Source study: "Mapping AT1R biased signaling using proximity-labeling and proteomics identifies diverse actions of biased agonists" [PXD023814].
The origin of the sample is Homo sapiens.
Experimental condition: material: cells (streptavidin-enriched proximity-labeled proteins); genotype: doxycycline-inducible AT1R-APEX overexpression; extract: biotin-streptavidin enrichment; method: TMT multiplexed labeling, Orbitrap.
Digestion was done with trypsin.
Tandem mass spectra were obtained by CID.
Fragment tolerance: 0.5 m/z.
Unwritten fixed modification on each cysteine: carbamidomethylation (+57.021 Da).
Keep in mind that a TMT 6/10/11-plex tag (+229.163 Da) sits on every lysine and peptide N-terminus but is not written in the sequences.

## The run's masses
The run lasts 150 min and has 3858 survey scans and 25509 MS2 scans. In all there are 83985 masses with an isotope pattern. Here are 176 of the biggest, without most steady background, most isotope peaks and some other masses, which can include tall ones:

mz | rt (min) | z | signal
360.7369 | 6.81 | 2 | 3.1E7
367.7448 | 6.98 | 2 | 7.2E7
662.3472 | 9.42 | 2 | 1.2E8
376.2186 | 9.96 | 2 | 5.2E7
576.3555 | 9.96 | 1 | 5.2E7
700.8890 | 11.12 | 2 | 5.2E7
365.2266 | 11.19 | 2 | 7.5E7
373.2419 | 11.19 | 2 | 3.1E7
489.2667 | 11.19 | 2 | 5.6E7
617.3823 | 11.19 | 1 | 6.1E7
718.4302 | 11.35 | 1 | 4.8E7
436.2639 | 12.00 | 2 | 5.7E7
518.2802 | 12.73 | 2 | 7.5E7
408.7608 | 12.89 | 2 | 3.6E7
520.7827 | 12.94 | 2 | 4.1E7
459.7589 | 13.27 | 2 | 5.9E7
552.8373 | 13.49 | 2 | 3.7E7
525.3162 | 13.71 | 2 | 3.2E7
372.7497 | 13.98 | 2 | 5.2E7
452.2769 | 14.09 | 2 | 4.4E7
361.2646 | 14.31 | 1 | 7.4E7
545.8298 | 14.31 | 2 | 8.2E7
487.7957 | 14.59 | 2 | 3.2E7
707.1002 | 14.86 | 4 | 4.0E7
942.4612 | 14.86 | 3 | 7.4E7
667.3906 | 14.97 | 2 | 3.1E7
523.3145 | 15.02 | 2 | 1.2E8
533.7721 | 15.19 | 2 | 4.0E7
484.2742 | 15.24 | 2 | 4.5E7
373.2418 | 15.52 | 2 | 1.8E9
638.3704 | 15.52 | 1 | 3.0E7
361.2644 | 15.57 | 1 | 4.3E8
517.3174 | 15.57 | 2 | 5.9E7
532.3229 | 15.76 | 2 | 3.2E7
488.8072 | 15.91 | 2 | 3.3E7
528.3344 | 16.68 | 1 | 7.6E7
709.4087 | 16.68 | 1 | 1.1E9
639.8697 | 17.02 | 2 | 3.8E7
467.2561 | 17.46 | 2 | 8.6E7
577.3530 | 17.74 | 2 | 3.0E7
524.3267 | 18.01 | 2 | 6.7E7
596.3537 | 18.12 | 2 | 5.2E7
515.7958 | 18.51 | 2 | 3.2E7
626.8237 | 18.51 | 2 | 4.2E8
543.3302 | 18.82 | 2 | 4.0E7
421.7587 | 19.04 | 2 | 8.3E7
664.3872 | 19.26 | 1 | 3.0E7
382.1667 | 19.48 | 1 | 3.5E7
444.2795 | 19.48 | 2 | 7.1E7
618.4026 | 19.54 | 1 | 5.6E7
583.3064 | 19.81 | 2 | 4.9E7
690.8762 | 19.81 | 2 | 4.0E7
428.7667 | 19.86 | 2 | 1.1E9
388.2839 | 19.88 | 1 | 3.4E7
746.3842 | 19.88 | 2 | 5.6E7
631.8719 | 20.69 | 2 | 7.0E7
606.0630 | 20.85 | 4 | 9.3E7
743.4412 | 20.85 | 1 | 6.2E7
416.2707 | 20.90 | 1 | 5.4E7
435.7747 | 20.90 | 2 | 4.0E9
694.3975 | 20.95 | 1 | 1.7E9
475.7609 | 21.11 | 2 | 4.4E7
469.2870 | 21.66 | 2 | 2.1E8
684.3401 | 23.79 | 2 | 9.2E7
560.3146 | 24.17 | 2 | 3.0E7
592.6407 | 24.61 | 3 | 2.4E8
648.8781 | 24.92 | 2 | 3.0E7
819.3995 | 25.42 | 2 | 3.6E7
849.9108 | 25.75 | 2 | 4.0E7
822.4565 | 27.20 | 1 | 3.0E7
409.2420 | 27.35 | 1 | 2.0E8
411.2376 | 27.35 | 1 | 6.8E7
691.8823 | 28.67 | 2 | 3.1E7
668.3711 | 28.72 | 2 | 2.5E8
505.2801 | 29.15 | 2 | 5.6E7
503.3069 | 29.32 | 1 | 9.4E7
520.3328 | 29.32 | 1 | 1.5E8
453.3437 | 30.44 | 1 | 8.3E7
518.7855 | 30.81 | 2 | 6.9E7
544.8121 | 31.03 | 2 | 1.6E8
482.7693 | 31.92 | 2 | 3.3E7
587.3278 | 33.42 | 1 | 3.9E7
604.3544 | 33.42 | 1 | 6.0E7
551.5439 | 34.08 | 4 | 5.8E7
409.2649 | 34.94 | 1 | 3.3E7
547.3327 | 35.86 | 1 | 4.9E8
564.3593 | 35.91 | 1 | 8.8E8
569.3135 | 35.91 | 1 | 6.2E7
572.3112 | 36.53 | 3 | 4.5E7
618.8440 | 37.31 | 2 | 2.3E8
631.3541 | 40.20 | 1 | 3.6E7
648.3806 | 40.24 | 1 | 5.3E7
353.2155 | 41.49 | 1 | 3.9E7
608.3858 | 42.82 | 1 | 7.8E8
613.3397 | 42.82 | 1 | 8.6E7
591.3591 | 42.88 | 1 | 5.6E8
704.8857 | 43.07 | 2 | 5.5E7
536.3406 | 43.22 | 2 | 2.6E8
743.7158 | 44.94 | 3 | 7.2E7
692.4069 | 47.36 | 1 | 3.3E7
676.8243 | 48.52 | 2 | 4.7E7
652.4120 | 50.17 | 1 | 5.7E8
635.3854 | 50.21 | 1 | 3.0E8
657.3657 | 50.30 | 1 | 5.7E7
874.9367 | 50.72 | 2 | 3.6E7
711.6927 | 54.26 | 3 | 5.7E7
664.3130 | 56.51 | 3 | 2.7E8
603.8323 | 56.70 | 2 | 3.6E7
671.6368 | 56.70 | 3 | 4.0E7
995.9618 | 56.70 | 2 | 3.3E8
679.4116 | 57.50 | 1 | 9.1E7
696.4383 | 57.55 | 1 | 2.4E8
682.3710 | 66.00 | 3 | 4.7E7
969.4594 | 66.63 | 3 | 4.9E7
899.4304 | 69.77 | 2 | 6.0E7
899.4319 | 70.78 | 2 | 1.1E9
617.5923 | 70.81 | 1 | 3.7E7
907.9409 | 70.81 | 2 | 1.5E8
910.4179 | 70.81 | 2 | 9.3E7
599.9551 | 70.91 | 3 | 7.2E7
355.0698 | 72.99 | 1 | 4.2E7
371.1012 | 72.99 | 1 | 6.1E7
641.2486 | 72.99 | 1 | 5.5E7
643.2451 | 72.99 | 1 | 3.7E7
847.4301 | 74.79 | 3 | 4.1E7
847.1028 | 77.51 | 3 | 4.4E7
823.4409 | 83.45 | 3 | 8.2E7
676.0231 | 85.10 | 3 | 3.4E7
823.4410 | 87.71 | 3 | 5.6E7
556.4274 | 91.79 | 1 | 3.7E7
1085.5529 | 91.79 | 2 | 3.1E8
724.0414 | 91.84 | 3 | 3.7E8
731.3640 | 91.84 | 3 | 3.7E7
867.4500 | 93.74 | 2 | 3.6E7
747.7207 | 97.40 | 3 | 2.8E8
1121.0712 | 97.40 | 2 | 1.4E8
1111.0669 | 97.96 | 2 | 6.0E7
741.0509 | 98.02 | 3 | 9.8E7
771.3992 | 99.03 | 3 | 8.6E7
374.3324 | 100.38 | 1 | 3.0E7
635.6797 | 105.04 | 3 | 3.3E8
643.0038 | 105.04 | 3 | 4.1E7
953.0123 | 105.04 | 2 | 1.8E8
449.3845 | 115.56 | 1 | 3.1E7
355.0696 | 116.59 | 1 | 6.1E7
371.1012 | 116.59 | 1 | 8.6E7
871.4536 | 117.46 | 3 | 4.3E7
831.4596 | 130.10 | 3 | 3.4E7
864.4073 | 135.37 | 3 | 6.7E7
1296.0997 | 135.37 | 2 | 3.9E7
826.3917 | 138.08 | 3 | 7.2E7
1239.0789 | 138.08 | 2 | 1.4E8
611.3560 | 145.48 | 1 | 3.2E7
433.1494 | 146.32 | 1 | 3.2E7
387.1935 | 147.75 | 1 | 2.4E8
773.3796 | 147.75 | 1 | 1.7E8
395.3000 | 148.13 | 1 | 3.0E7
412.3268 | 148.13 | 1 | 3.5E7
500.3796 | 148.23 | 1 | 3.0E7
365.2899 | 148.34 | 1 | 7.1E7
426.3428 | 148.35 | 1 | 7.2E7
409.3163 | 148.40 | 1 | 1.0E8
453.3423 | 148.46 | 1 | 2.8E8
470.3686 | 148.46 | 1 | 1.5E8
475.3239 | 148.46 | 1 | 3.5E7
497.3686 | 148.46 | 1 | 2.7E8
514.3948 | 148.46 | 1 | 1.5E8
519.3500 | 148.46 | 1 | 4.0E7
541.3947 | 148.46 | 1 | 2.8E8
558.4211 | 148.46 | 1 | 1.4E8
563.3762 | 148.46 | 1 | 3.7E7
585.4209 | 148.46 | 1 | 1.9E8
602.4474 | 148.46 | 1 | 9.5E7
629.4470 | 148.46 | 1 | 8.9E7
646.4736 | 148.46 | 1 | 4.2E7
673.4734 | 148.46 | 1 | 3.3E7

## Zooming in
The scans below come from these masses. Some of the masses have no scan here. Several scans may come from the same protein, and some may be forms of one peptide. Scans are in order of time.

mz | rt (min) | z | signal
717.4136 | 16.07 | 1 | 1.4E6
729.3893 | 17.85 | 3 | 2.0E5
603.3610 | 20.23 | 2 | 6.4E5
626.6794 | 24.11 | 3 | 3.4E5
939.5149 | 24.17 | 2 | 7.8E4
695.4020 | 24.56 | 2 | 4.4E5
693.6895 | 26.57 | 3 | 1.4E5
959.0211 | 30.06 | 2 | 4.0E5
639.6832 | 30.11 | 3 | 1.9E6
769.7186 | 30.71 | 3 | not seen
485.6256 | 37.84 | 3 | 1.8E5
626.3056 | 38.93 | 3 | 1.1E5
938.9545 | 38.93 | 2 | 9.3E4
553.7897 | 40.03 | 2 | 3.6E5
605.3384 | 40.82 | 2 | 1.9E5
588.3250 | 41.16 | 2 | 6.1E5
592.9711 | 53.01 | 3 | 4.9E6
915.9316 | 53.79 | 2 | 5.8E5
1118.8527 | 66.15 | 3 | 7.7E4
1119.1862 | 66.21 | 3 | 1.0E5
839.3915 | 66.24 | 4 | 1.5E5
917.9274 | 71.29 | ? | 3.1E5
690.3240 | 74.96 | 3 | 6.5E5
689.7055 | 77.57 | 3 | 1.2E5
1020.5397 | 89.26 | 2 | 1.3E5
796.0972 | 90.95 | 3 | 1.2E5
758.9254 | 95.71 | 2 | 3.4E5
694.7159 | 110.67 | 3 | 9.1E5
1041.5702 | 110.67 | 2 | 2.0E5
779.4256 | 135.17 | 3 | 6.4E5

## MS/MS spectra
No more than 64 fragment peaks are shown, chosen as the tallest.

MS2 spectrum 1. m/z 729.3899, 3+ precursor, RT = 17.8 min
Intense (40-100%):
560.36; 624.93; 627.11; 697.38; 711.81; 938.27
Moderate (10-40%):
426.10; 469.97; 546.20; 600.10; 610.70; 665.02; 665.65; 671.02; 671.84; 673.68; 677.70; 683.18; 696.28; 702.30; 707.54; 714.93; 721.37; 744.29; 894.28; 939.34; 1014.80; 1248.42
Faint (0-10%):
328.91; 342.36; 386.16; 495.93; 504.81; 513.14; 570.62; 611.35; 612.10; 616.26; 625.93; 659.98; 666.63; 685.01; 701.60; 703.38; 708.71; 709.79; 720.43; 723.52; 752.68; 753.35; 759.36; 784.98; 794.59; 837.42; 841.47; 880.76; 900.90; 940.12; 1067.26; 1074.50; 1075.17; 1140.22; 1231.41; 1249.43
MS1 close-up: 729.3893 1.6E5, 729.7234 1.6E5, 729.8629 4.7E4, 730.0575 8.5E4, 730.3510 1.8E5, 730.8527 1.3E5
Annotation:
328.91	y3 +PGR
426.10	y4 +P
513.14	y5 +S
600.10	y6 +S
671.02	y7 +A
938.27	y10 +PGL
469.97	y10++
1067.26	y11 +E
752.68	y16++
900.90	y19++ +PAE
386.16	b1 +R
683.18	b4 +PAE
894.28	b7 +PGG
560.36	b9++ +PQ
1248.42	b10 +E
624.93	b10++
673.68	b11++ +P
702.30	b12++ +G
880.76	b16++
1231.41	b10-NH3
939.34	y10 13C
1249.43	b10 13C
Ranked matches:
* RPAEPGGPQEPGLASSPPGR: 0.99
From: ATP-binding cassette sub-family A member 2 (ABCA2, Q9BZC7)

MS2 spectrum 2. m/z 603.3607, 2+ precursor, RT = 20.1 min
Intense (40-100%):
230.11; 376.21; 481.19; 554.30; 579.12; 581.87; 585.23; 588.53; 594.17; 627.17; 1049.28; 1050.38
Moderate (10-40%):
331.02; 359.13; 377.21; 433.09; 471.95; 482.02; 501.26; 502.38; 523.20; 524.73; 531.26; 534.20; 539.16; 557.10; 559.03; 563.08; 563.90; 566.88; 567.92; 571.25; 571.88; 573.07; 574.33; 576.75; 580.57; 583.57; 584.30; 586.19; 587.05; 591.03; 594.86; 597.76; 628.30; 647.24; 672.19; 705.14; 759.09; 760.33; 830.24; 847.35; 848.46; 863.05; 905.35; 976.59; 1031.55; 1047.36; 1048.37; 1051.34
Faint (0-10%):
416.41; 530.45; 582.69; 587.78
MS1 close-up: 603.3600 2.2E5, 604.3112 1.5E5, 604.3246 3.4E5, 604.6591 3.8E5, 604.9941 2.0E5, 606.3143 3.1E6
Annotation:
376.21	y1 +K
433.09	y2 +G
534.20	y3 +T
647.24	y4 +L
847.35	y6 +AE
359.13	b1 +E
559.03	b3 +AE
672.19	b4 +L
830.24	b6 +TG
331.02	a1
531.26	a3
594.17	precursor-H2O++
377.21	y1 13C
848.46	y6 13C
Ranked matches:
* EAELTGK: 0.95
From: FERM domain-containing protein 4A (FRMD4A, Q9P2Q2) (or a close relative)

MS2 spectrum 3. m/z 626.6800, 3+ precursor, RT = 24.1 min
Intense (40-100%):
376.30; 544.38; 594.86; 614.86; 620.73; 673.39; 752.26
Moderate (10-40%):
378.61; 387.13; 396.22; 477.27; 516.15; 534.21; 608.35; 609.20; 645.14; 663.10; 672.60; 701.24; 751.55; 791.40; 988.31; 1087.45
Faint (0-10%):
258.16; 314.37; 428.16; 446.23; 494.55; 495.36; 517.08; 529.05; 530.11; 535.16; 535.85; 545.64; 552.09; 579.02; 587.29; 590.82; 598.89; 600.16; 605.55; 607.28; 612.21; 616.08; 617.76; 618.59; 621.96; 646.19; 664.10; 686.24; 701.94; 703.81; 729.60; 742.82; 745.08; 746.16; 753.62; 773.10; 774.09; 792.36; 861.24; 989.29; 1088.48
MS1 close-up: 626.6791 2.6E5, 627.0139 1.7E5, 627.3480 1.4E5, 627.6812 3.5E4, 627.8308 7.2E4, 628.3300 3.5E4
Annotation:
376.30	y1 +K
477.27	y2 +T
534.21	y3 +G
663.10	y4 +E
791.40	y5 +Q
396.22	y5++
428.16	b2 +VV
988.31	b7
494.55	b7++
1087.45	b8 +V
544.38	b8++
608.35	b9++ +Q
672.60	b10++ +E
701.24	b11++ +G
752.26	b12++ +T
516.15	y3-H2O
645.14	y4-H2O
620.73	precursor-H2O+++
535.16	y3 13C
646.19	y4-H2O 13C
664.10	y4 13C
792.36	y5 13C
989.29	b7 13C
1088.48	b8 13C
Ranked matches:
* VVTSEDQVQEGTK: 0.99
From: Cytoskeleton-associated protein 2 (CKAP2, Q8WWK9)

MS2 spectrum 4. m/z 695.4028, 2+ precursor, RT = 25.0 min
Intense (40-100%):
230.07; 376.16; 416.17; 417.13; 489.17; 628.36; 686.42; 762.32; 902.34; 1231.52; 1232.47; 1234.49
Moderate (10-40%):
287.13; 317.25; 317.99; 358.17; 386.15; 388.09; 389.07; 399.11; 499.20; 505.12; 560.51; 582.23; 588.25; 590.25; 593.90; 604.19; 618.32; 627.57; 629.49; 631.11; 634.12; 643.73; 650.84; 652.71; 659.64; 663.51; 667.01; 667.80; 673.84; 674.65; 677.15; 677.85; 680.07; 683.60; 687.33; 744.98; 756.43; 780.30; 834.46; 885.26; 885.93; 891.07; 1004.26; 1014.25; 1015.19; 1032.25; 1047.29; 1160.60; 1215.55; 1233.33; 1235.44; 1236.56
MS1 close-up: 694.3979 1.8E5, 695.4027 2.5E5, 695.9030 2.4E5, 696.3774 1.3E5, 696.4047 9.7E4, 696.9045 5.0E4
Annotation:
376.16	y1 +K
505.12	y2 +E
634.12	y3 +E
762.32	y4 +Q
1004.26	y6 +LE
287.13	b1 +G
386.15	b2 +V
499.20	b3 +L
628.36	b4 +E
756.43	b5 +Q
885.26	b6 +E
1014.25	b7 +E
358.17	a2 or y1-H2O
686.42	precursor-H2O++
629.49	b4 13C
Ranked matches:
* GVLEQEEK: 0.99
From: Calmegin (CLGN, O14967)

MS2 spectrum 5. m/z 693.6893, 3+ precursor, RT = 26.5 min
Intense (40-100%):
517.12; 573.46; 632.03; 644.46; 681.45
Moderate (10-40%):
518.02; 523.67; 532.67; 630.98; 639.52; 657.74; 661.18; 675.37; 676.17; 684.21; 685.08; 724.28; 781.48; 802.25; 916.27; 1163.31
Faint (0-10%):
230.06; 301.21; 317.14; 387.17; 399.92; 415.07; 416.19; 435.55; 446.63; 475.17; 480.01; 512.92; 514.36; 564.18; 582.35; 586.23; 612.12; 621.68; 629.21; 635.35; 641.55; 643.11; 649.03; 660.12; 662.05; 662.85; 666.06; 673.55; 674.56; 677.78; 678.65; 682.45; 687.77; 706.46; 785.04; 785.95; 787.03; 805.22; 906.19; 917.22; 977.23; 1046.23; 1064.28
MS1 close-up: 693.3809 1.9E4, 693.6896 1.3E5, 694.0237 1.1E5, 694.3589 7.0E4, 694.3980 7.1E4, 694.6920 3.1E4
Annotation:
517.12	y5
632.03	y6 +D
802.25	y8 +LG
916.27	y9 +N
681.45	y14++
805.22	b6
906.19	b7 +T
977.23	b8 +A
1064.28	b9 +S
532.67	b9++
1163.31	b10 +V
582.35	b10++
639.52	b11++ +N
724.28	b13++ +LG
523.67	b9-H2O++
573.46	b10-H2O++
518.02	y5 13C
917.22	y9 13C
Ranked matches:
* QSSVSSTASVNLGDPGSTR: 0.98
From: Erbin (ERBIN, Q96RT1)

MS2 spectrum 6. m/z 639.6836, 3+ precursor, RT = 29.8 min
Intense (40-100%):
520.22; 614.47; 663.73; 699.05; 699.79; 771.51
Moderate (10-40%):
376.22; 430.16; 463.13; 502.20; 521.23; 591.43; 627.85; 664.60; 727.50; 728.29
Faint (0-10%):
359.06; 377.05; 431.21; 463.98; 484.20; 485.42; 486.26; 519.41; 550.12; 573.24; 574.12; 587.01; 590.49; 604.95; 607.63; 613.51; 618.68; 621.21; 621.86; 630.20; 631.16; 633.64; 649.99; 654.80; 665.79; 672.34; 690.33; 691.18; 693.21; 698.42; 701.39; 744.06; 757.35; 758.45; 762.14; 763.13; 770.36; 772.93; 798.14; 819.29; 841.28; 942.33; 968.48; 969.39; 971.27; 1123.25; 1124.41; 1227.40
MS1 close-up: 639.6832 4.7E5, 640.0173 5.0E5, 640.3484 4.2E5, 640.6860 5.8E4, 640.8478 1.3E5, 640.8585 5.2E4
Annotation:
376.22	y1 +K
463.13	y2 +S
520.22	y3 +G
591.43	y4 +A
690.33	y5 +V
430.16	b2 +SL
841.28	b6
1227.40	b9 +EQE
614.47	b9++
663.73	b10++ +V
699.79	b11++ +A
728.29	b12++ +G
771.51	b13++ +S
502.20	y3-H2O
573.24	y4-H2O
672.34	y5-H2O
654.80	b10-H2O++
377.05	y1 13C
463.98	y2 13C
521.23	y3 13C
574.12	y4-H2O 13C
691.18	y5 13C
Ranked matches:
* SLPGEQEQEVAGSK: 0.99
From: Neurogenic locus notch homolog protein 2 (NOTCH2, Q04721)

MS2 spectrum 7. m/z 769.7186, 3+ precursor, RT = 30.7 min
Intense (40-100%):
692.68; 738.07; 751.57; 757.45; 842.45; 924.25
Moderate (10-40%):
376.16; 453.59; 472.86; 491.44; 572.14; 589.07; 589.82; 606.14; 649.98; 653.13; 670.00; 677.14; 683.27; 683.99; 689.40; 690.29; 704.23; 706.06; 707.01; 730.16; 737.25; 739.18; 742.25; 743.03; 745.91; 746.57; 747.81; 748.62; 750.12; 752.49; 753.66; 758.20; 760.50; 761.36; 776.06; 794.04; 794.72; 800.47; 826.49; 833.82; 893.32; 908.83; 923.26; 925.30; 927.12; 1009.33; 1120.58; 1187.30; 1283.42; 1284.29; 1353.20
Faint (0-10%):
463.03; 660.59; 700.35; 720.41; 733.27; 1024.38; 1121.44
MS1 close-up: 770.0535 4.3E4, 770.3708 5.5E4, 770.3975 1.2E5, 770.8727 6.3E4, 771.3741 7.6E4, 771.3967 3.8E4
Annotation:
376.16	y1 +K
606.14	y3 +DD
707.01	y4 +T
794.04	y5 +S
923.26	y6 +E
1024.38	y7 +T
1187.30	y8 +Y
924.25	b6
1120.58	b8 +PV
1283.42	b9 +Y
757.45	b11++ +TE
908.83	b14++ +STD
589.07	y3-NH3
842.45	b13-H2O++
733.27	a5
692.68	b10++ or y10++
925.30	b6 13C
1121.44	b8 13C
Ranked matches:
* NQSTTYPVYTESTDDK: 0.99
From: Adenomatous polyposis coli protein (APC, P25054)

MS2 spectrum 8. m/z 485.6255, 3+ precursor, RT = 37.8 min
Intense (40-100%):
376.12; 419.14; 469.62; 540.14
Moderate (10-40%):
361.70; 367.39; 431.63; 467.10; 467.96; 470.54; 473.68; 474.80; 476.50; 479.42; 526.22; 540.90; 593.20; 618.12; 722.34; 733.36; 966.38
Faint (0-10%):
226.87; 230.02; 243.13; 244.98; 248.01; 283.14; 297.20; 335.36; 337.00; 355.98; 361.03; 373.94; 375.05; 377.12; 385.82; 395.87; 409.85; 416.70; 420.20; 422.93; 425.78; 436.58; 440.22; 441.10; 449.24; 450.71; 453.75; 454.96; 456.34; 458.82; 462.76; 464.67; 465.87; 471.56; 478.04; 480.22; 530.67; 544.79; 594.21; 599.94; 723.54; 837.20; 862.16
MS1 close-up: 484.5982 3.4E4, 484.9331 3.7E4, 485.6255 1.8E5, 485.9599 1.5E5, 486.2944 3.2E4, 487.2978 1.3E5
Annotation:
376.12	y1 +K
244.98	y2++ +I
733.36	y4 +DE
367.39	y4++
431.63	y5++ +E
544.79	y7++ +II
593.20	b3 +HII
722.34	b4 +E
361.70	b4++
419.14	b5++ +D
966.38	b6 +E
540.14	b7++ +I
474.80	b6-H2O++
377.12	y1 13C
594.21	b3 13C
723.54	b4 13C
Ranked matches:
* HIIEDEIK: 0.99
From: Adenomatous polyposis coli protein (APC, P25054)

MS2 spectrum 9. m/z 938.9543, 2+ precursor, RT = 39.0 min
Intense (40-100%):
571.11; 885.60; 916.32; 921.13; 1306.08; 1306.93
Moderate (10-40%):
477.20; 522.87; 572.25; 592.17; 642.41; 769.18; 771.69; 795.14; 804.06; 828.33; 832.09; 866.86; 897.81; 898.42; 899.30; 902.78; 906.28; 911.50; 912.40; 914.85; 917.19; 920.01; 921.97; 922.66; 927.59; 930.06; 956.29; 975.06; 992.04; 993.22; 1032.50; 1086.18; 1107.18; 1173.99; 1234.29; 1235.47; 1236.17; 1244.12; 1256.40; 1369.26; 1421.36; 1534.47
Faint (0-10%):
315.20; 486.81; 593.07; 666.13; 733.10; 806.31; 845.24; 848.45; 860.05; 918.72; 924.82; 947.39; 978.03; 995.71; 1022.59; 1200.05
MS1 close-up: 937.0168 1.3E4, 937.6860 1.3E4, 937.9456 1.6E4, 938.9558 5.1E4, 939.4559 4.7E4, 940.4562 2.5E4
Annotation:
921.13	y8
992.04	y9 +A
1107.18	y10 +D
1235.47	y12 +GA
1306.08	y13 +A
1421.36	y14 +D
1534.47	y15 +L
571.11	b3 +LLD
642.41	b4 +A
885.60	b7 +GAD
956.29	b8 +A
315.20	a1
930.06	precursor-H2O++
921.97	y8 13C
Ranked matches:
* LLDAGADANAQDNM(ox)GR: 0.90
From: Neurogenic locus notch homolog protein 2 (NOTCH2, Q04721)

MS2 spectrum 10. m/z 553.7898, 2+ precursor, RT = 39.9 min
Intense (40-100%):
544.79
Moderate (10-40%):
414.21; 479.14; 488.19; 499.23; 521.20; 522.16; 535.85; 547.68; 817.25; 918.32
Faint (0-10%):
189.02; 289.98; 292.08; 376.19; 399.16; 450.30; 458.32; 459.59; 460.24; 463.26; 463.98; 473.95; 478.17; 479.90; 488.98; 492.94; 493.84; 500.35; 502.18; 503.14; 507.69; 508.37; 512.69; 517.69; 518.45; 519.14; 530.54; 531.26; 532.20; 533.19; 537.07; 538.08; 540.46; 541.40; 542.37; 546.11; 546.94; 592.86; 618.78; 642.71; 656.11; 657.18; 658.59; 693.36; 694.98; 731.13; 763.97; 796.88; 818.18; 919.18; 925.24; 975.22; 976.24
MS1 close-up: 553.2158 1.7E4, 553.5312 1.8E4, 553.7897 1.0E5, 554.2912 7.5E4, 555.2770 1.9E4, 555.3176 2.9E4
Annotation:
189.02	y2 +GL
289.98	y3 +T
414.21	b2 +LA
657.18	b4 +DQ
817.25	b5 +C
918.32	b6 +T
975.22	b7 +G
544.79	precursor-H2O++
818.18	b5 13C
919.18	b6 13C
976.24	b7 13C
Ranked matches:
* LADQCTGL: 0.98
From: Tubulin alpha-1B chain (TUBA1B, P68363) (or a close relative)

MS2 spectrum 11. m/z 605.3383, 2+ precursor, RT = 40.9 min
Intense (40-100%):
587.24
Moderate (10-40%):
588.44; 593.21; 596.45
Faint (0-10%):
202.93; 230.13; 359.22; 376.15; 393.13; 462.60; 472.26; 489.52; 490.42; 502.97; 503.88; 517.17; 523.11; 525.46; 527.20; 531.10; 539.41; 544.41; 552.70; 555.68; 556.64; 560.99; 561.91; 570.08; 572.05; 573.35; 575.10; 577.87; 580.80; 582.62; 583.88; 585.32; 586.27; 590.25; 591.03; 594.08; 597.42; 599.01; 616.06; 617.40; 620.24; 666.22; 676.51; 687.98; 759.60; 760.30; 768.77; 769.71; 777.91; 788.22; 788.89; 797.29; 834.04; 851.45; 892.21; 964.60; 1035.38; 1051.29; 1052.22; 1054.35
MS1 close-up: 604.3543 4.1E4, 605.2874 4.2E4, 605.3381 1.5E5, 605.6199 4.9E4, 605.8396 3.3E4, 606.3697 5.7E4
Annotation:
359.22	y3 +LAR
472.26	y4 +L
851.45	b5
964.60	b6 +L
596.45	precursor-H2O++
Ranked matches:
* TDEYLLAR: 0.35
* EDLTYALR: 0.05
From: Disabled homolog 2 (DAB2, P98082), if the peptide is right

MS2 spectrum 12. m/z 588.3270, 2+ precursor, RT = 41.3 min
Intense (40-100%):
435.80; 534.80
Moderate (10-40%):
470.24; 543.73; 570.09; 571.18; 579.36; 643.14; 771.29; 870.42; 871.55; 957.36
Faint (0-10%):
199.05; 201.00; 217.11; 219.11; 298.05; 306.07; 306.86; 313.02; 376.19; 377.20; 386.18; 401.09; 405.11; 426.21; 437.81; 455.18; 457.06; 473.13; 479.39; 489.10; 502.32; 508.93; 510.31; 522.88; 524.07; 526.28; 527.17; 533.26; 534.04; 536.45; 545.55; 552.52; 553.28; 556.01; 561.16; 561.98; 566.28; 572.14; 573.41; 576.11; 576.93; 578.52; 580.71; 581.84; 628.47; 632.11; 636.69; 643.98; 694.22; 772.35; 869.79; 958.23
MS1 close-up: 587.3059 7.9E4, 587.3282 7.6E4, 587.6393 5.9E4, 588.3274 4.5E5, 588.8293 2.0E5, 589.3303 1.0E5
Annotation:
306.07	y3 +SEA
405.11	y4 +V
533.26	y5 +Q
632.11	y6 +V
457.06	b2 +NL
643.14	b4 +SV
771.29	b5 +Q
870.42	b6 +V
957.36	b7 +S
201.00	y2-H2O
579.36	precursor-H2O++
643.98	b4 13C
772.35	b5 13C
871.55	b6 13C
958.23	b7 13C
Ranked matches:
* NLSVQVSEA: 0.99
From: Neurogenic locus notch homolog protein 2 (NOTCH2, Q04721)

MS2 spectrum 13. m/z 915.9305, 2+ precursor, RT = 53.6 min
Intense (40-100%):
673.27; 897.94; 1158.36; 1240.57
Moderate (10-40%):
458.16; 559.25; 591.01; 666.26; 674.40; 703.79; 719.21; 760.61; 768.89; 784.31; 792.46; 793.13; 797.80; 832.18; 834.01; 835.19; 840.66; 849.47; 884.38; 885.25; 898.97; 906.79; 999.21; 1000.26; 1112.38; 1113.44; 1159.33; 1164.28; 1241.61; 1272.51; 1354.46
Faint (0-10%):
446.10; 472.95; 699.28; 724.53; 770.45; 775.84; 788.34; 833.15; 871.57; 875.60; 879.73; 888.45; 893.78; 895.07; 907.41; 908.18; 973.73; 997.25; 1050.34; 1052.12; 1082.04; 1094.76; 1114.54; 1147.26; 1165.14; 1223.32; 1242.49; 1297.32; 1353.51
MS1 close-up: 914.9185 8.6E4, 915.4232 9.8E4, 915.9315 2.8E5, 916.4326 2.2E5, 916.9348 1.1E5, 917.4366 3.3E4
Annotation:
591.01	y6
719.21	y7 +Q
832.18	y8 +L
1158.36	y11 +PDN
1272.51	y12 +N
446.10	b2 +TD
559.25	b3 +L
673.27	b4 +N
770.45	b5 +P
885.25	b6 +D
999.21	b7 +N
1112.38	b8 +L
1240.57	b9 +Q
1297.32	b10 +G
1354.46	b11 +G
1223.32	b9-NH3
906.79	precursor-H2O++
674.40	b4 13C
833.15	y8 13C
1000.26	b7 13C
1113.44	b8 13C
1159.33	y11 13C
1241.61	b9 13C
Ranked matches:
* TDLNPDNLQGGDDLD: 0.99
From: Creatine kinase B-type (CKB, P12277)

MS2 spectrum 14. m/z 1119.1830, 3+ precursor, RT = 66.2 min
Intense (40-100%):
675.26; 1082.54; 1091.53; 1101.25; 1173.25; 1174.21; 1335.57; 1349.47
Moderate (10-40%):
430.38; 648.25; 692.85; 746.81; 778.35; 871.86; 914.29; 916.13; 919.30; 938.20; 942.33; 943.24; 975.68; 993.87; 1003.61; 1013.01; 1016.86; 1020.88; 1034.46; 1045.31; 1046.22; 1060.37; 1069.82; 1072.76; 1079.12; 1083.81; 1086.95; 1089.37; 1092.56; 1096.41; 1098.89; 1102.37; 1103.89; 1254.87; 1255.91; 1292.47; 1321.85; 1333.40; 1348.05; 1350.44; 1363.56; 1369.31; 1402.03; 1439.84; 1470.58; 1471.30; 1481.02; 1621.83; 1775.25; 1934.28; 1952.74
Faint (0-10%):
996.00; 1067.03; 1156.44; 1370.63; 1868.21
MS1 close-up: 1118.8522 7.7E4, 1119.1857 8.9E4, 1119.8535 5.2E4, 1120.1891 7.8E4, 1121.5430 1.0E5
Annotation:
648.25	y4
919.30	y7 +AAE
1349.47	y11
675.26	y11++
914.29	y15++
1091.53	y19++
916.13	b6
1045.31	b7 +E
1173.25	b8 +Q
1470.58	b11 +PVT
1003.61	b16++
1439.84	b25++
1082.54	y19-H2O++
1481.02	b26-H2O++
1174.21	b8 13C
1350.44	y11 13C
Ranked matches:
* EDGQWAEQPVTGCSCAPGFEAAEGNTK isolated at M+1: 0.35
* EDGQWAEQ(deam)PVTGCSCAPGFEAAEGNTK: 0.35
* EDGQ(deam)WAEQPVTGCSCAPGFEAAEGNTK: 0.15
From: Ephrin type-B receptor 4 (EPHB4, P54760)

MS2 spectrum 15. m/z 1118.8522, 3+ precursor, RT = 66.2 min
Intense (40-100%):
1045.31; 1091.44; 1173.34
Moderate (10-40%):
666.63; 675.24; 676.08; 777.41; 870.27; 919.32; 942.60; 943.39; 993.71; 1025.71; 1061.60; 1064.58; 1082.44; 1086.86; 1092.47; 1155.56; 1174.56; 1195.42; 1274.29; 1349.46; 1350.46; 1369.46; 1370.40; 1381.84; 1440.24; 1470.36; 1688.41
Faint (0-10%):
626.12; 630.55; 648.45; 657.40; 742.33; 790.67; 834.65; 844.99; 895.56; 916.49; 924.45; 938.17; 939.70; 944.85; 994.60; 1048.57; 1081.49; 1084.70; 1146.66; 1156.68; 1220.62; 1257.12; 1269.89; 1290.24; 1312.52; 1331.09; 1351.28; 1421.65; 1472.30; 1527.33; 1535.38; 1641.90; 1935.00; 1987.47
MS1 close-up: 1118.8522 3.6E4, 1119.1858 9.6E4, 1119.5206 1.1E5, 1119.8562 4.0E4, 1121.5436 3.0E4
Annotation:
919.32	y7
1195.42	y9 +FE
1349.46	y11 +PG
675.24	y11++
790.67	y13++ +CA
834.65	y14++ +S
943.39	y16++ +GC
1091.44	y19++ +PVT
1155.56	y20++ +Q
1045.31	b7
1173.34	b8 +Q
1369.46	b10 +PV
1082.44	y19-H2O++
1350.46	y11 13C
Ranked matches:
* EDGQWAEQPVTGCSCAPGFEAAEGNTK: 0.99
From: Ephrin type-B receptor 4 (EPHB4, P54760)

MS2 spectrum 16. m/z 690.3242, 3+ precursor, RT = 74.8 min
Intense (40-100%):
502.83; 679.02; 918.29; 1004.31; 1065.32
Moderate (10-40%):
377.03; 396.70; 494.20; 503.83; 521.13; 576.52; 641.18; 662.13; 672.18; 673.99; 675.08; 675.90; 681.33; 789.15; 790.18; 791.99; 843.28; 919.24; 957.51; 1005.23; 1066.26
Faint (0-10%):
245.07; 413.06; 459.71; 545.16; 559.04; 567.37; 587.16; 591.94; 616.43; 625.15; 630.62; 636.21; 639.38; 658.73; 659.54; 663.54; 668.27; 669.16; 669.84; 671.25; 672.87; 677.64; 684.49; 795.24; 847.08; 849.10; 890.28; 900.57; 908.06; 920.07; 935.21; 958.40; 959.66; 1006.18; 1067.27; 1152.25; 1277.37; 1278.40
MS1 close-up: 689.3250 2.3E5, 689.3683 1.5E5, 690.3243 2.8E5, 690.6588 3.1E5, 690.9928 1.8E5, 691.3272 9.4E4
Annotation:
521.13	y4
591.94	y5 +A
679.02	y6 +S
791.99	y7 +L
396.70	y7++
1004.31	y9 +PD
502.83	y9++
576.52	y10++ +F
641.18	y11++ +E
377.03	b1 +F
545.16	b3 +PA
673.99	b4 +E
789.15	b5 +D
918.29	b6 +E
1065.32	b7 +F
1277.37	b9 +PD
639.38	b9++
843.28	b13++
900.57	b14++ +N
957.51	b15++ +N
662.13	y6-NH3
459.71	b6++ or y12-H2O+++
684.49	precursor-H2O+++
675.08	b4 13C
790.18	b5 13C
919.24	b6 13C
1005.23	y9 13C
1066.26	b7 13C
1278.40	b9 13C
Ranked matches:
* FPAEDEFPDLSAHNNH: 0.99
From: Creatine kinase B-type (CKB, P12277)

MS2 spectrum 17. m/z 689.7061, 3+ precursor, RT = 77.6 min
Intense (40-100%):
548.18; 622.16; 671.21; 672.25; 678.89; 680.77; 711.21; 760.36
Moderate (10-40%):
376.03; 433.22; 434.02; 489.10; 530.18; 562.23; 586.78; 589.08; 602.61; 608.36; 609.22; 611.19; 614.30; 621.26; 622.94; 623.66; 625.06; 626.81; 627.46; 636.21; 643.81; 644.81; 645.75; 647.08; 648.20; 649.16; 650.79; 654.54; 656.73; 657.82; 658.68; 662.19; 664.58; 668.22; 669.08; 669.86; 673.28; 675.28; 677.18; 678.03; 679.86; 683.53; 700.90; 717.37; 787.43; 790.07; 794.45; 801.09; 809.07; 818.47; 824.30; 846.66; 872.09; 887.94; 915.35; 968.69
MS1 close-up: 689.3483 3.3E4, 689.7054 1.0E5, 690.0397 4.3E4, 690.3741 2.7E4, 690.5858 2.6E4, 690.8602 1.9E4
Annotation:
376.03	y1 +K
433.22	y2 +G
548.18	y3 +D
711.21	y4 +Y
824.30	y5 +L
915.35	b6
586.78	b9++ +SGL
622.16	b10++ +A
678.89	b11++ +L
760.36	b12++ +Y
669.86	b11-H2O++
530.18	b8++ or y3-H2O
Ranked matches:
* EAELENSGLALYDGK: 0.99
From: Zinc finger CCHC domain-containing protein 8 (ZCCHC8, Q6NZY4)

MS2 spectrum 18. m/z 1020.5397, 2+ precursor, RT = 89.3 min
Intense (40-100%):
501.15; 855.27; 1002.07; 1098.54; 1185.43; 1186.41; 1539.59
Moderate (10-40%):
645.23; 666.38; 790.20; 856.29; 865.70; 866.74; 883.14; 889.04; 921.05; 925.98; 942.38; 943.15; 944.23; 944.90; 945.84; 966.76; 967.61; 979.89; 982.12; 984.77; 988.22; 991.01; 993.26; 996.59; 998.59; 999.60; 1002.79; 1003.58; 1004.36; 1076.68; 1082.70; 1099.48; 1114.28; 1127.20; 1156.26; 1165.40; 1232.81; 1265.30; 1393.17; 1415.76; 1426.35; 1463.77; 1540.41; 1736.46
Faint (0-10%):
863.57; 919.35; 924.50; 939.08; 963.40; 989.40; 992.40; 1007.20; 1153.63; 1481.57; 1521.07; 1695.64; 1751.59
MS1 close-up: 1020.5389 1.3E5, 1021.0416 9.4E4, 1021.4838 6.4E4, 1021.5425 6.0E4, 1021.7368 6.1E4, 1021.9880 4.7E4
Annotation:
501.15	y5
855.27	y9
942.38	y10 +S
1481.57	y15
1098.54	b8
1185.43	b9 +S
1539.59	b13
1099.48	b8 13C
1186.41	b9 13C
1540.41	b13 13C
Ranked matches:
* ISEPEAEISPGSLPVTAN: 0.70
From: Erbin (ERBIN, Q96RT1), if the peptide is right

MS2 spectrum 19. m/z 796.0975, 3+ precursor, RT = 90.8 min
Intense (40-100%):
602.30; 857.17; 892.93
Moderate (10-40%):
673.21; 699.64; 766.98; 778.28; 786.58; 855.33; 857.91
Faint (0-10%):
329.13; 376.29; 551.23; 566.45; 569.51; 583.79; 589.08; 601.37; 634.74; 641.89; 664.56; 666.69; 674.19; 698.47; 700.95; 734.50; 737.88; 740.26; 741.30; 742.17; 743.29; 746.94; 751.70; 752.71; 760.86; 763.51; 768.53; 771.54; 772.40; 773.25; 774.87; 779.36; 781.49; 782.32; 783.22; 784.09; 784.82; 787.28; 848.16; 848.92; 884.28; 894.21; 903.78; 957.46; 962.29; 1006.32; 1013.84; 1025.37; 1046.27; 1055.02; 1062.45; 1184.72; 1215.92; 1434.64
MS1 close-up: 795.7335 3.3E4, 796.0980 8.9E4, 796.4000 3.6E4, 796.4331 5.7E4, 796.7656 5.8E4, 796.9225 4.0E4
Annotation:
376.29	y1 +K
602.30	y3 +PE
673.21	y4 +A
772.40	y5 +V
329.13	b1 +V
855.33	b6
699.64	b11++
743.29	b12++ +S
857.17	b14++ +EV
892.93	b15++ +A
674.19	y4 13C
Ranked matches:
* VPDTNVSLEDVSEVAPEK: 0.99
From: Reticulon-3 (RTN3, O95197)

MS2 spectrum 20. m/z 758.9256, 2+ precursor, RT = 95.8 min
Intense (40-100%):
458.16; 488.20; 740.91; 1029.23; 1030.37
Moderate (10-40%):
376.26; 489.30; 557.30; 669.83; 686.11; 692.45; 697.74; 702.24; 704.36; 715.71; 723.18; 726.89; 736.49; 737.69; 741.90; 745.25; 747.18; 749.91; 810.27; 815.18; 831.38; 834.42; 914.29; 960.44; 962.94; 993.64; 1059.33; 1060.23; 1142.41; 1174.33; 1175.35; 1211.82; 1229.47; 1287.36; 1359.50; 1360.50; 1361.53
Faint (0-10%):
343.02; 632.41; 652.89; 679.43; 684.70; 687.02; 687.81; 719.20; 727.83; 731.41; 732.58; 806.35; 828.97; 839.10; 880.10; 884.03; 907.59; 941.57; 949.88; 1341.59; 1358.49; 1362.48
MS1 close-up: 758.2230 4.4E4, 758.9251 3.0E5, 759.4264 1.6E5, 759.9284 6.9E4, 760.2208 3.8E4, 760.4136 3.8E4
Annotation:
488.20	y4
702.24	y6 +VD
831.38	y7 +E
960.44	y8 +E
1059.33	y9 +V
1174.33	y10 +D
343.02	b1 +L
458.16	b2 +D
557.30	b3 +V
686.11	b4 +E
815.18	b5 +E
914.29	b6 +V
1029.23	b7 +D
1142.41	b8 +L
1229.47	b9 +S
749.91	precursor-H2O++
489.30	y4 13C
687.02	b4 13C
1030.37	b7 13C
1060.23	y9 13C
1175.35	y10 13C
Ranked matches:
* LDVEEVDLSLR: 0.99
From: Gem-associated protein 4 (GEMIN4, P57678)

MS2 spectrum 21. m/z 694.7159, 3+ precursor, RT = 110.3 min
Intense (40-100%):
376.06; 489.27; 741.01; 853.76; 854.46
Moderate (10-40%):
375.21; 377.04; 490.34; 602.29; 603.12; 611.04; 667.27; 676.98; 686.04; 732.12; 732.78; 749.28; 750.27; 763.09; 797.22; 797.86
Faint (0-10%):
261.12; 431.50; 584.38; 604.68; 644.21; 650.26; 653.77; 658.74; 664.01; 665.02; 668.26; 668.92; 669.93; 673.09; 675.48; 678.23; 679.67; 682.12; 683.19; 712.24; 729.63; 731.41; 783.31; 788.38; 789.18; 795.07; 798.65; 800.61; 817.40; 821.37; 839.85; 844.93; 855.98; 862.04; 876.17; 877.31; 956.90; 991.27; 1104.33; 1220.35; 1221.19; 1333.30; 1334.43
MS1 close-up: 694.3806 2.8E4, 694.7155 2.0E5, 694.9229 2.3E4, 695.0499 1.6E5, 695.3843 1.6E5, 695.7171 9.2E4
Annotation:
376.06	y1 +K
489.27	y2 +I
602.29	y3 +L
749.28	y4 +M(ox)
375.21	y4++
763.09	b5
876.17	b6 +L
991.27	b7 +D
1220.35	b9 +ND
611.04	b9++
667.27	b10++ +I
741.01	b11++ +M(ox)
797.22	b12++ +L
644.21	b4-H2O
788.38	b12-H2O++
732.12	b11-H2O++ or b11-NH3++
853.76	b13++ or y13++
490.34	y2 13C
750.27	y4 13C
877.31	b6 13C
1221.19	b9 13C
Ranked matches:
* FNGNTLDNDIM(ox)LIK: 0.99
From: Trypsin (P00761, Sus scrofa), a common contaminant

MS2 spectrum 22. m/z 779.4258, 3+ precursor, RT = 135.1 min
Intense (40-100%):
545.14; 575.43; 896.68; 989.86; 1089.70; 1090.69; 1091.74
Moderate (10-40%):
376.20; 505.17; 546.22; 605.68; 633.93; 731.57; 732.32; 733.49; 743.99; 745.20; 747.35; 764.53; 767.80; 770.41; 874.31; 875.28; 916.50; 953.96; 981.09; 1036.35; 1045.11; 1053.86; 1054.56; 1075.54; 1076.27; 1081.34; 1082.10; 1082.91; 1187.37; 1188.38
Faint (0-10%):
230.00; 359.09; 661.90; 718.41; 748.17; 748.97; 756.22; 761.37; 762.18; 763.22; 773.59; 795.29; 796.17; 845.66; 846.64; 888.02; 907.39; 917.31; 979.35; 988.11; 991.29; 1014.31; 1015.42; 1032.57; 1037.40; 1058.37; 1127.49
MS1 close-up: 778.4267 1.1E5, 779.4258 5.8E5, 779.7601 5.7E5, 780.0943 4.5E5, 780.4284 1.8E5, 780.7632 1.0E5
Annotation: none made
Ranked matches: unidentified

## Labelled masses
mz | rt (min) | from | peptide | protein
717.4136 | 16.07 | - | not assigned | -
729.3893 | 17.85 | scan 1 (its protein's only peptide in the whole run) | RPAEPGGPQEPGLASSPPGR | ABCA2 (rests on one peptide)
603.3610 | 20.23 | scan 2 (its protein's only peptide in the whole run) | EAELTGK | FRMD4A (or a close relative) (rests on one peptide)
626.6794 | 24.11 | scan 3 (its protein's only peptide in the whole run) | VVTSEDQVQEGTK | CKAP2 (rests on one peptide)
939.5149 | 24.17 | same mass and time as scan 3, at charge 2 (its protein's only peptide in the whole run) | VVTSEDQVQEGTK | CKAP2 (rests on one peptide)
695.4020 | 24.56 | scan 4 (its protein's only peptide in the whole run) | GVLEQEEK | CLGN (rests on one peptide)
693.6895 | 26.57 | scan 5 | QSSVSSTASVNLGDPGSTR | ERBIN
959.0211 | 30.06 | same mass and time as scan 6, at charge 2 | SLPGEQEQEVAGSK | NOTCH2
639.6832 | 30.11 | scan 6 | SLPGEQEQEVAGSK | NOTCH2
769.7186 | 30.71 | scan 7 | NQSTTYPVYTESTDDK | APC
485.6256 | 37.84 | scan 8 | HIIEDEIK | APC
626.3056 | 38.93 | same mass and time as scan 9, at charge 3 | LLDAGADANAQDNM(ox)GR | NOTCH2
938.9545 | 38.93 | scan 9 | LLDAGADANAQDNM(ox)GR | NOTCH2
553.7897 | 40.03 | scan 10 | LADQCTGL | TUBA1B (or a close relative)
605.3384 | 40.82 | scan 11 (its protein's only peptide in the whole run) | TDEYLLAR (only a guess) | DAB2, if the peptide is right (rests on one peptide)
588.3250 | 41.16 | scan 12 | NLSVQVSEA | NOTCH2
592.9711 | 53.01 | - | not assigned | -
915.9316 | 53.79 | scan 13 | TDLNPDNLQGGDDLD | CKB
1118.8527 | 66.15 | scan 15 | EDGQWAEQPVTGCSCAPGFEAAEGNTK | EPHB4
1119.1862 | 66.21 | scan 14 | EDGQWAEQPVTGCSCAPGFEAAEGNTK isolated at M+1 (modification uncertain) | EPHB4
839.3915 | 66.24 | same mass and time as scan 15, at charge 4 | EDGQWAEQPVTGCSCAPGFEAAEGNTK | EPHB4
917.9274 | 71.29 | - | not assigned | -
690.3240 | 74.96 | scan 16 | FPAEDEFPDLSAHNNH | CKB
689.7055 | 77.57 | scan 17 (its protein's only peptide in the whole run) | EAELENSGLALYDGK | ZCCHC8 (rests on one peptide)
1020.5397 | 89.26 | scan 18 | ISEPEAEISPGSLPVTAN (uncertain) | ERBIN, if the peptide is right
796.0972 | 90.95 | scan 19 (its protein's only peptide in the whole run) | VPDTNVSLEDVSEVAPEK | RTN3 (rests on one peptide)
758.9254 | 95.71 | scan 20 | LDVEEVDLSLR | GEMIN4
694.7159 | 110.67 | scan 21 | FNGNTLDNDIM(ox)LIK | Trypsin (P00761) of Sus scrofa, a contaminant
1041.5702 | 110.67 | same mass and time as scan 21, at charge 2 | FNGNTLDNDIM(ox)LIK | Trypsin (P00761) of Sus scrofa, a contaminant
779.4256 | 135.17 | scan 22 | not assigned | -

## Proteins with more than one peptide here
- Scans 6, 9 and 12: 3 peptides of Neurogenic locus notch homolog protein 2 (NOTCH2, Q04721). These scans cover residues 1609-1622, 1739-1747 and 1896-1911 of its 2471 residues.
- Scans 7 and 8: 2 peptides of Adenomatous polyposis coli protein (APC, P25054). These scans cover residues 1054-1061 and 1070-1085 of its 2843 residues.
- Scans 13 and 16: 2 peptides of Creatine kinase B-type (CKB, P12277). These scans cover residues 14-29 and 108-122 of its 381 residues.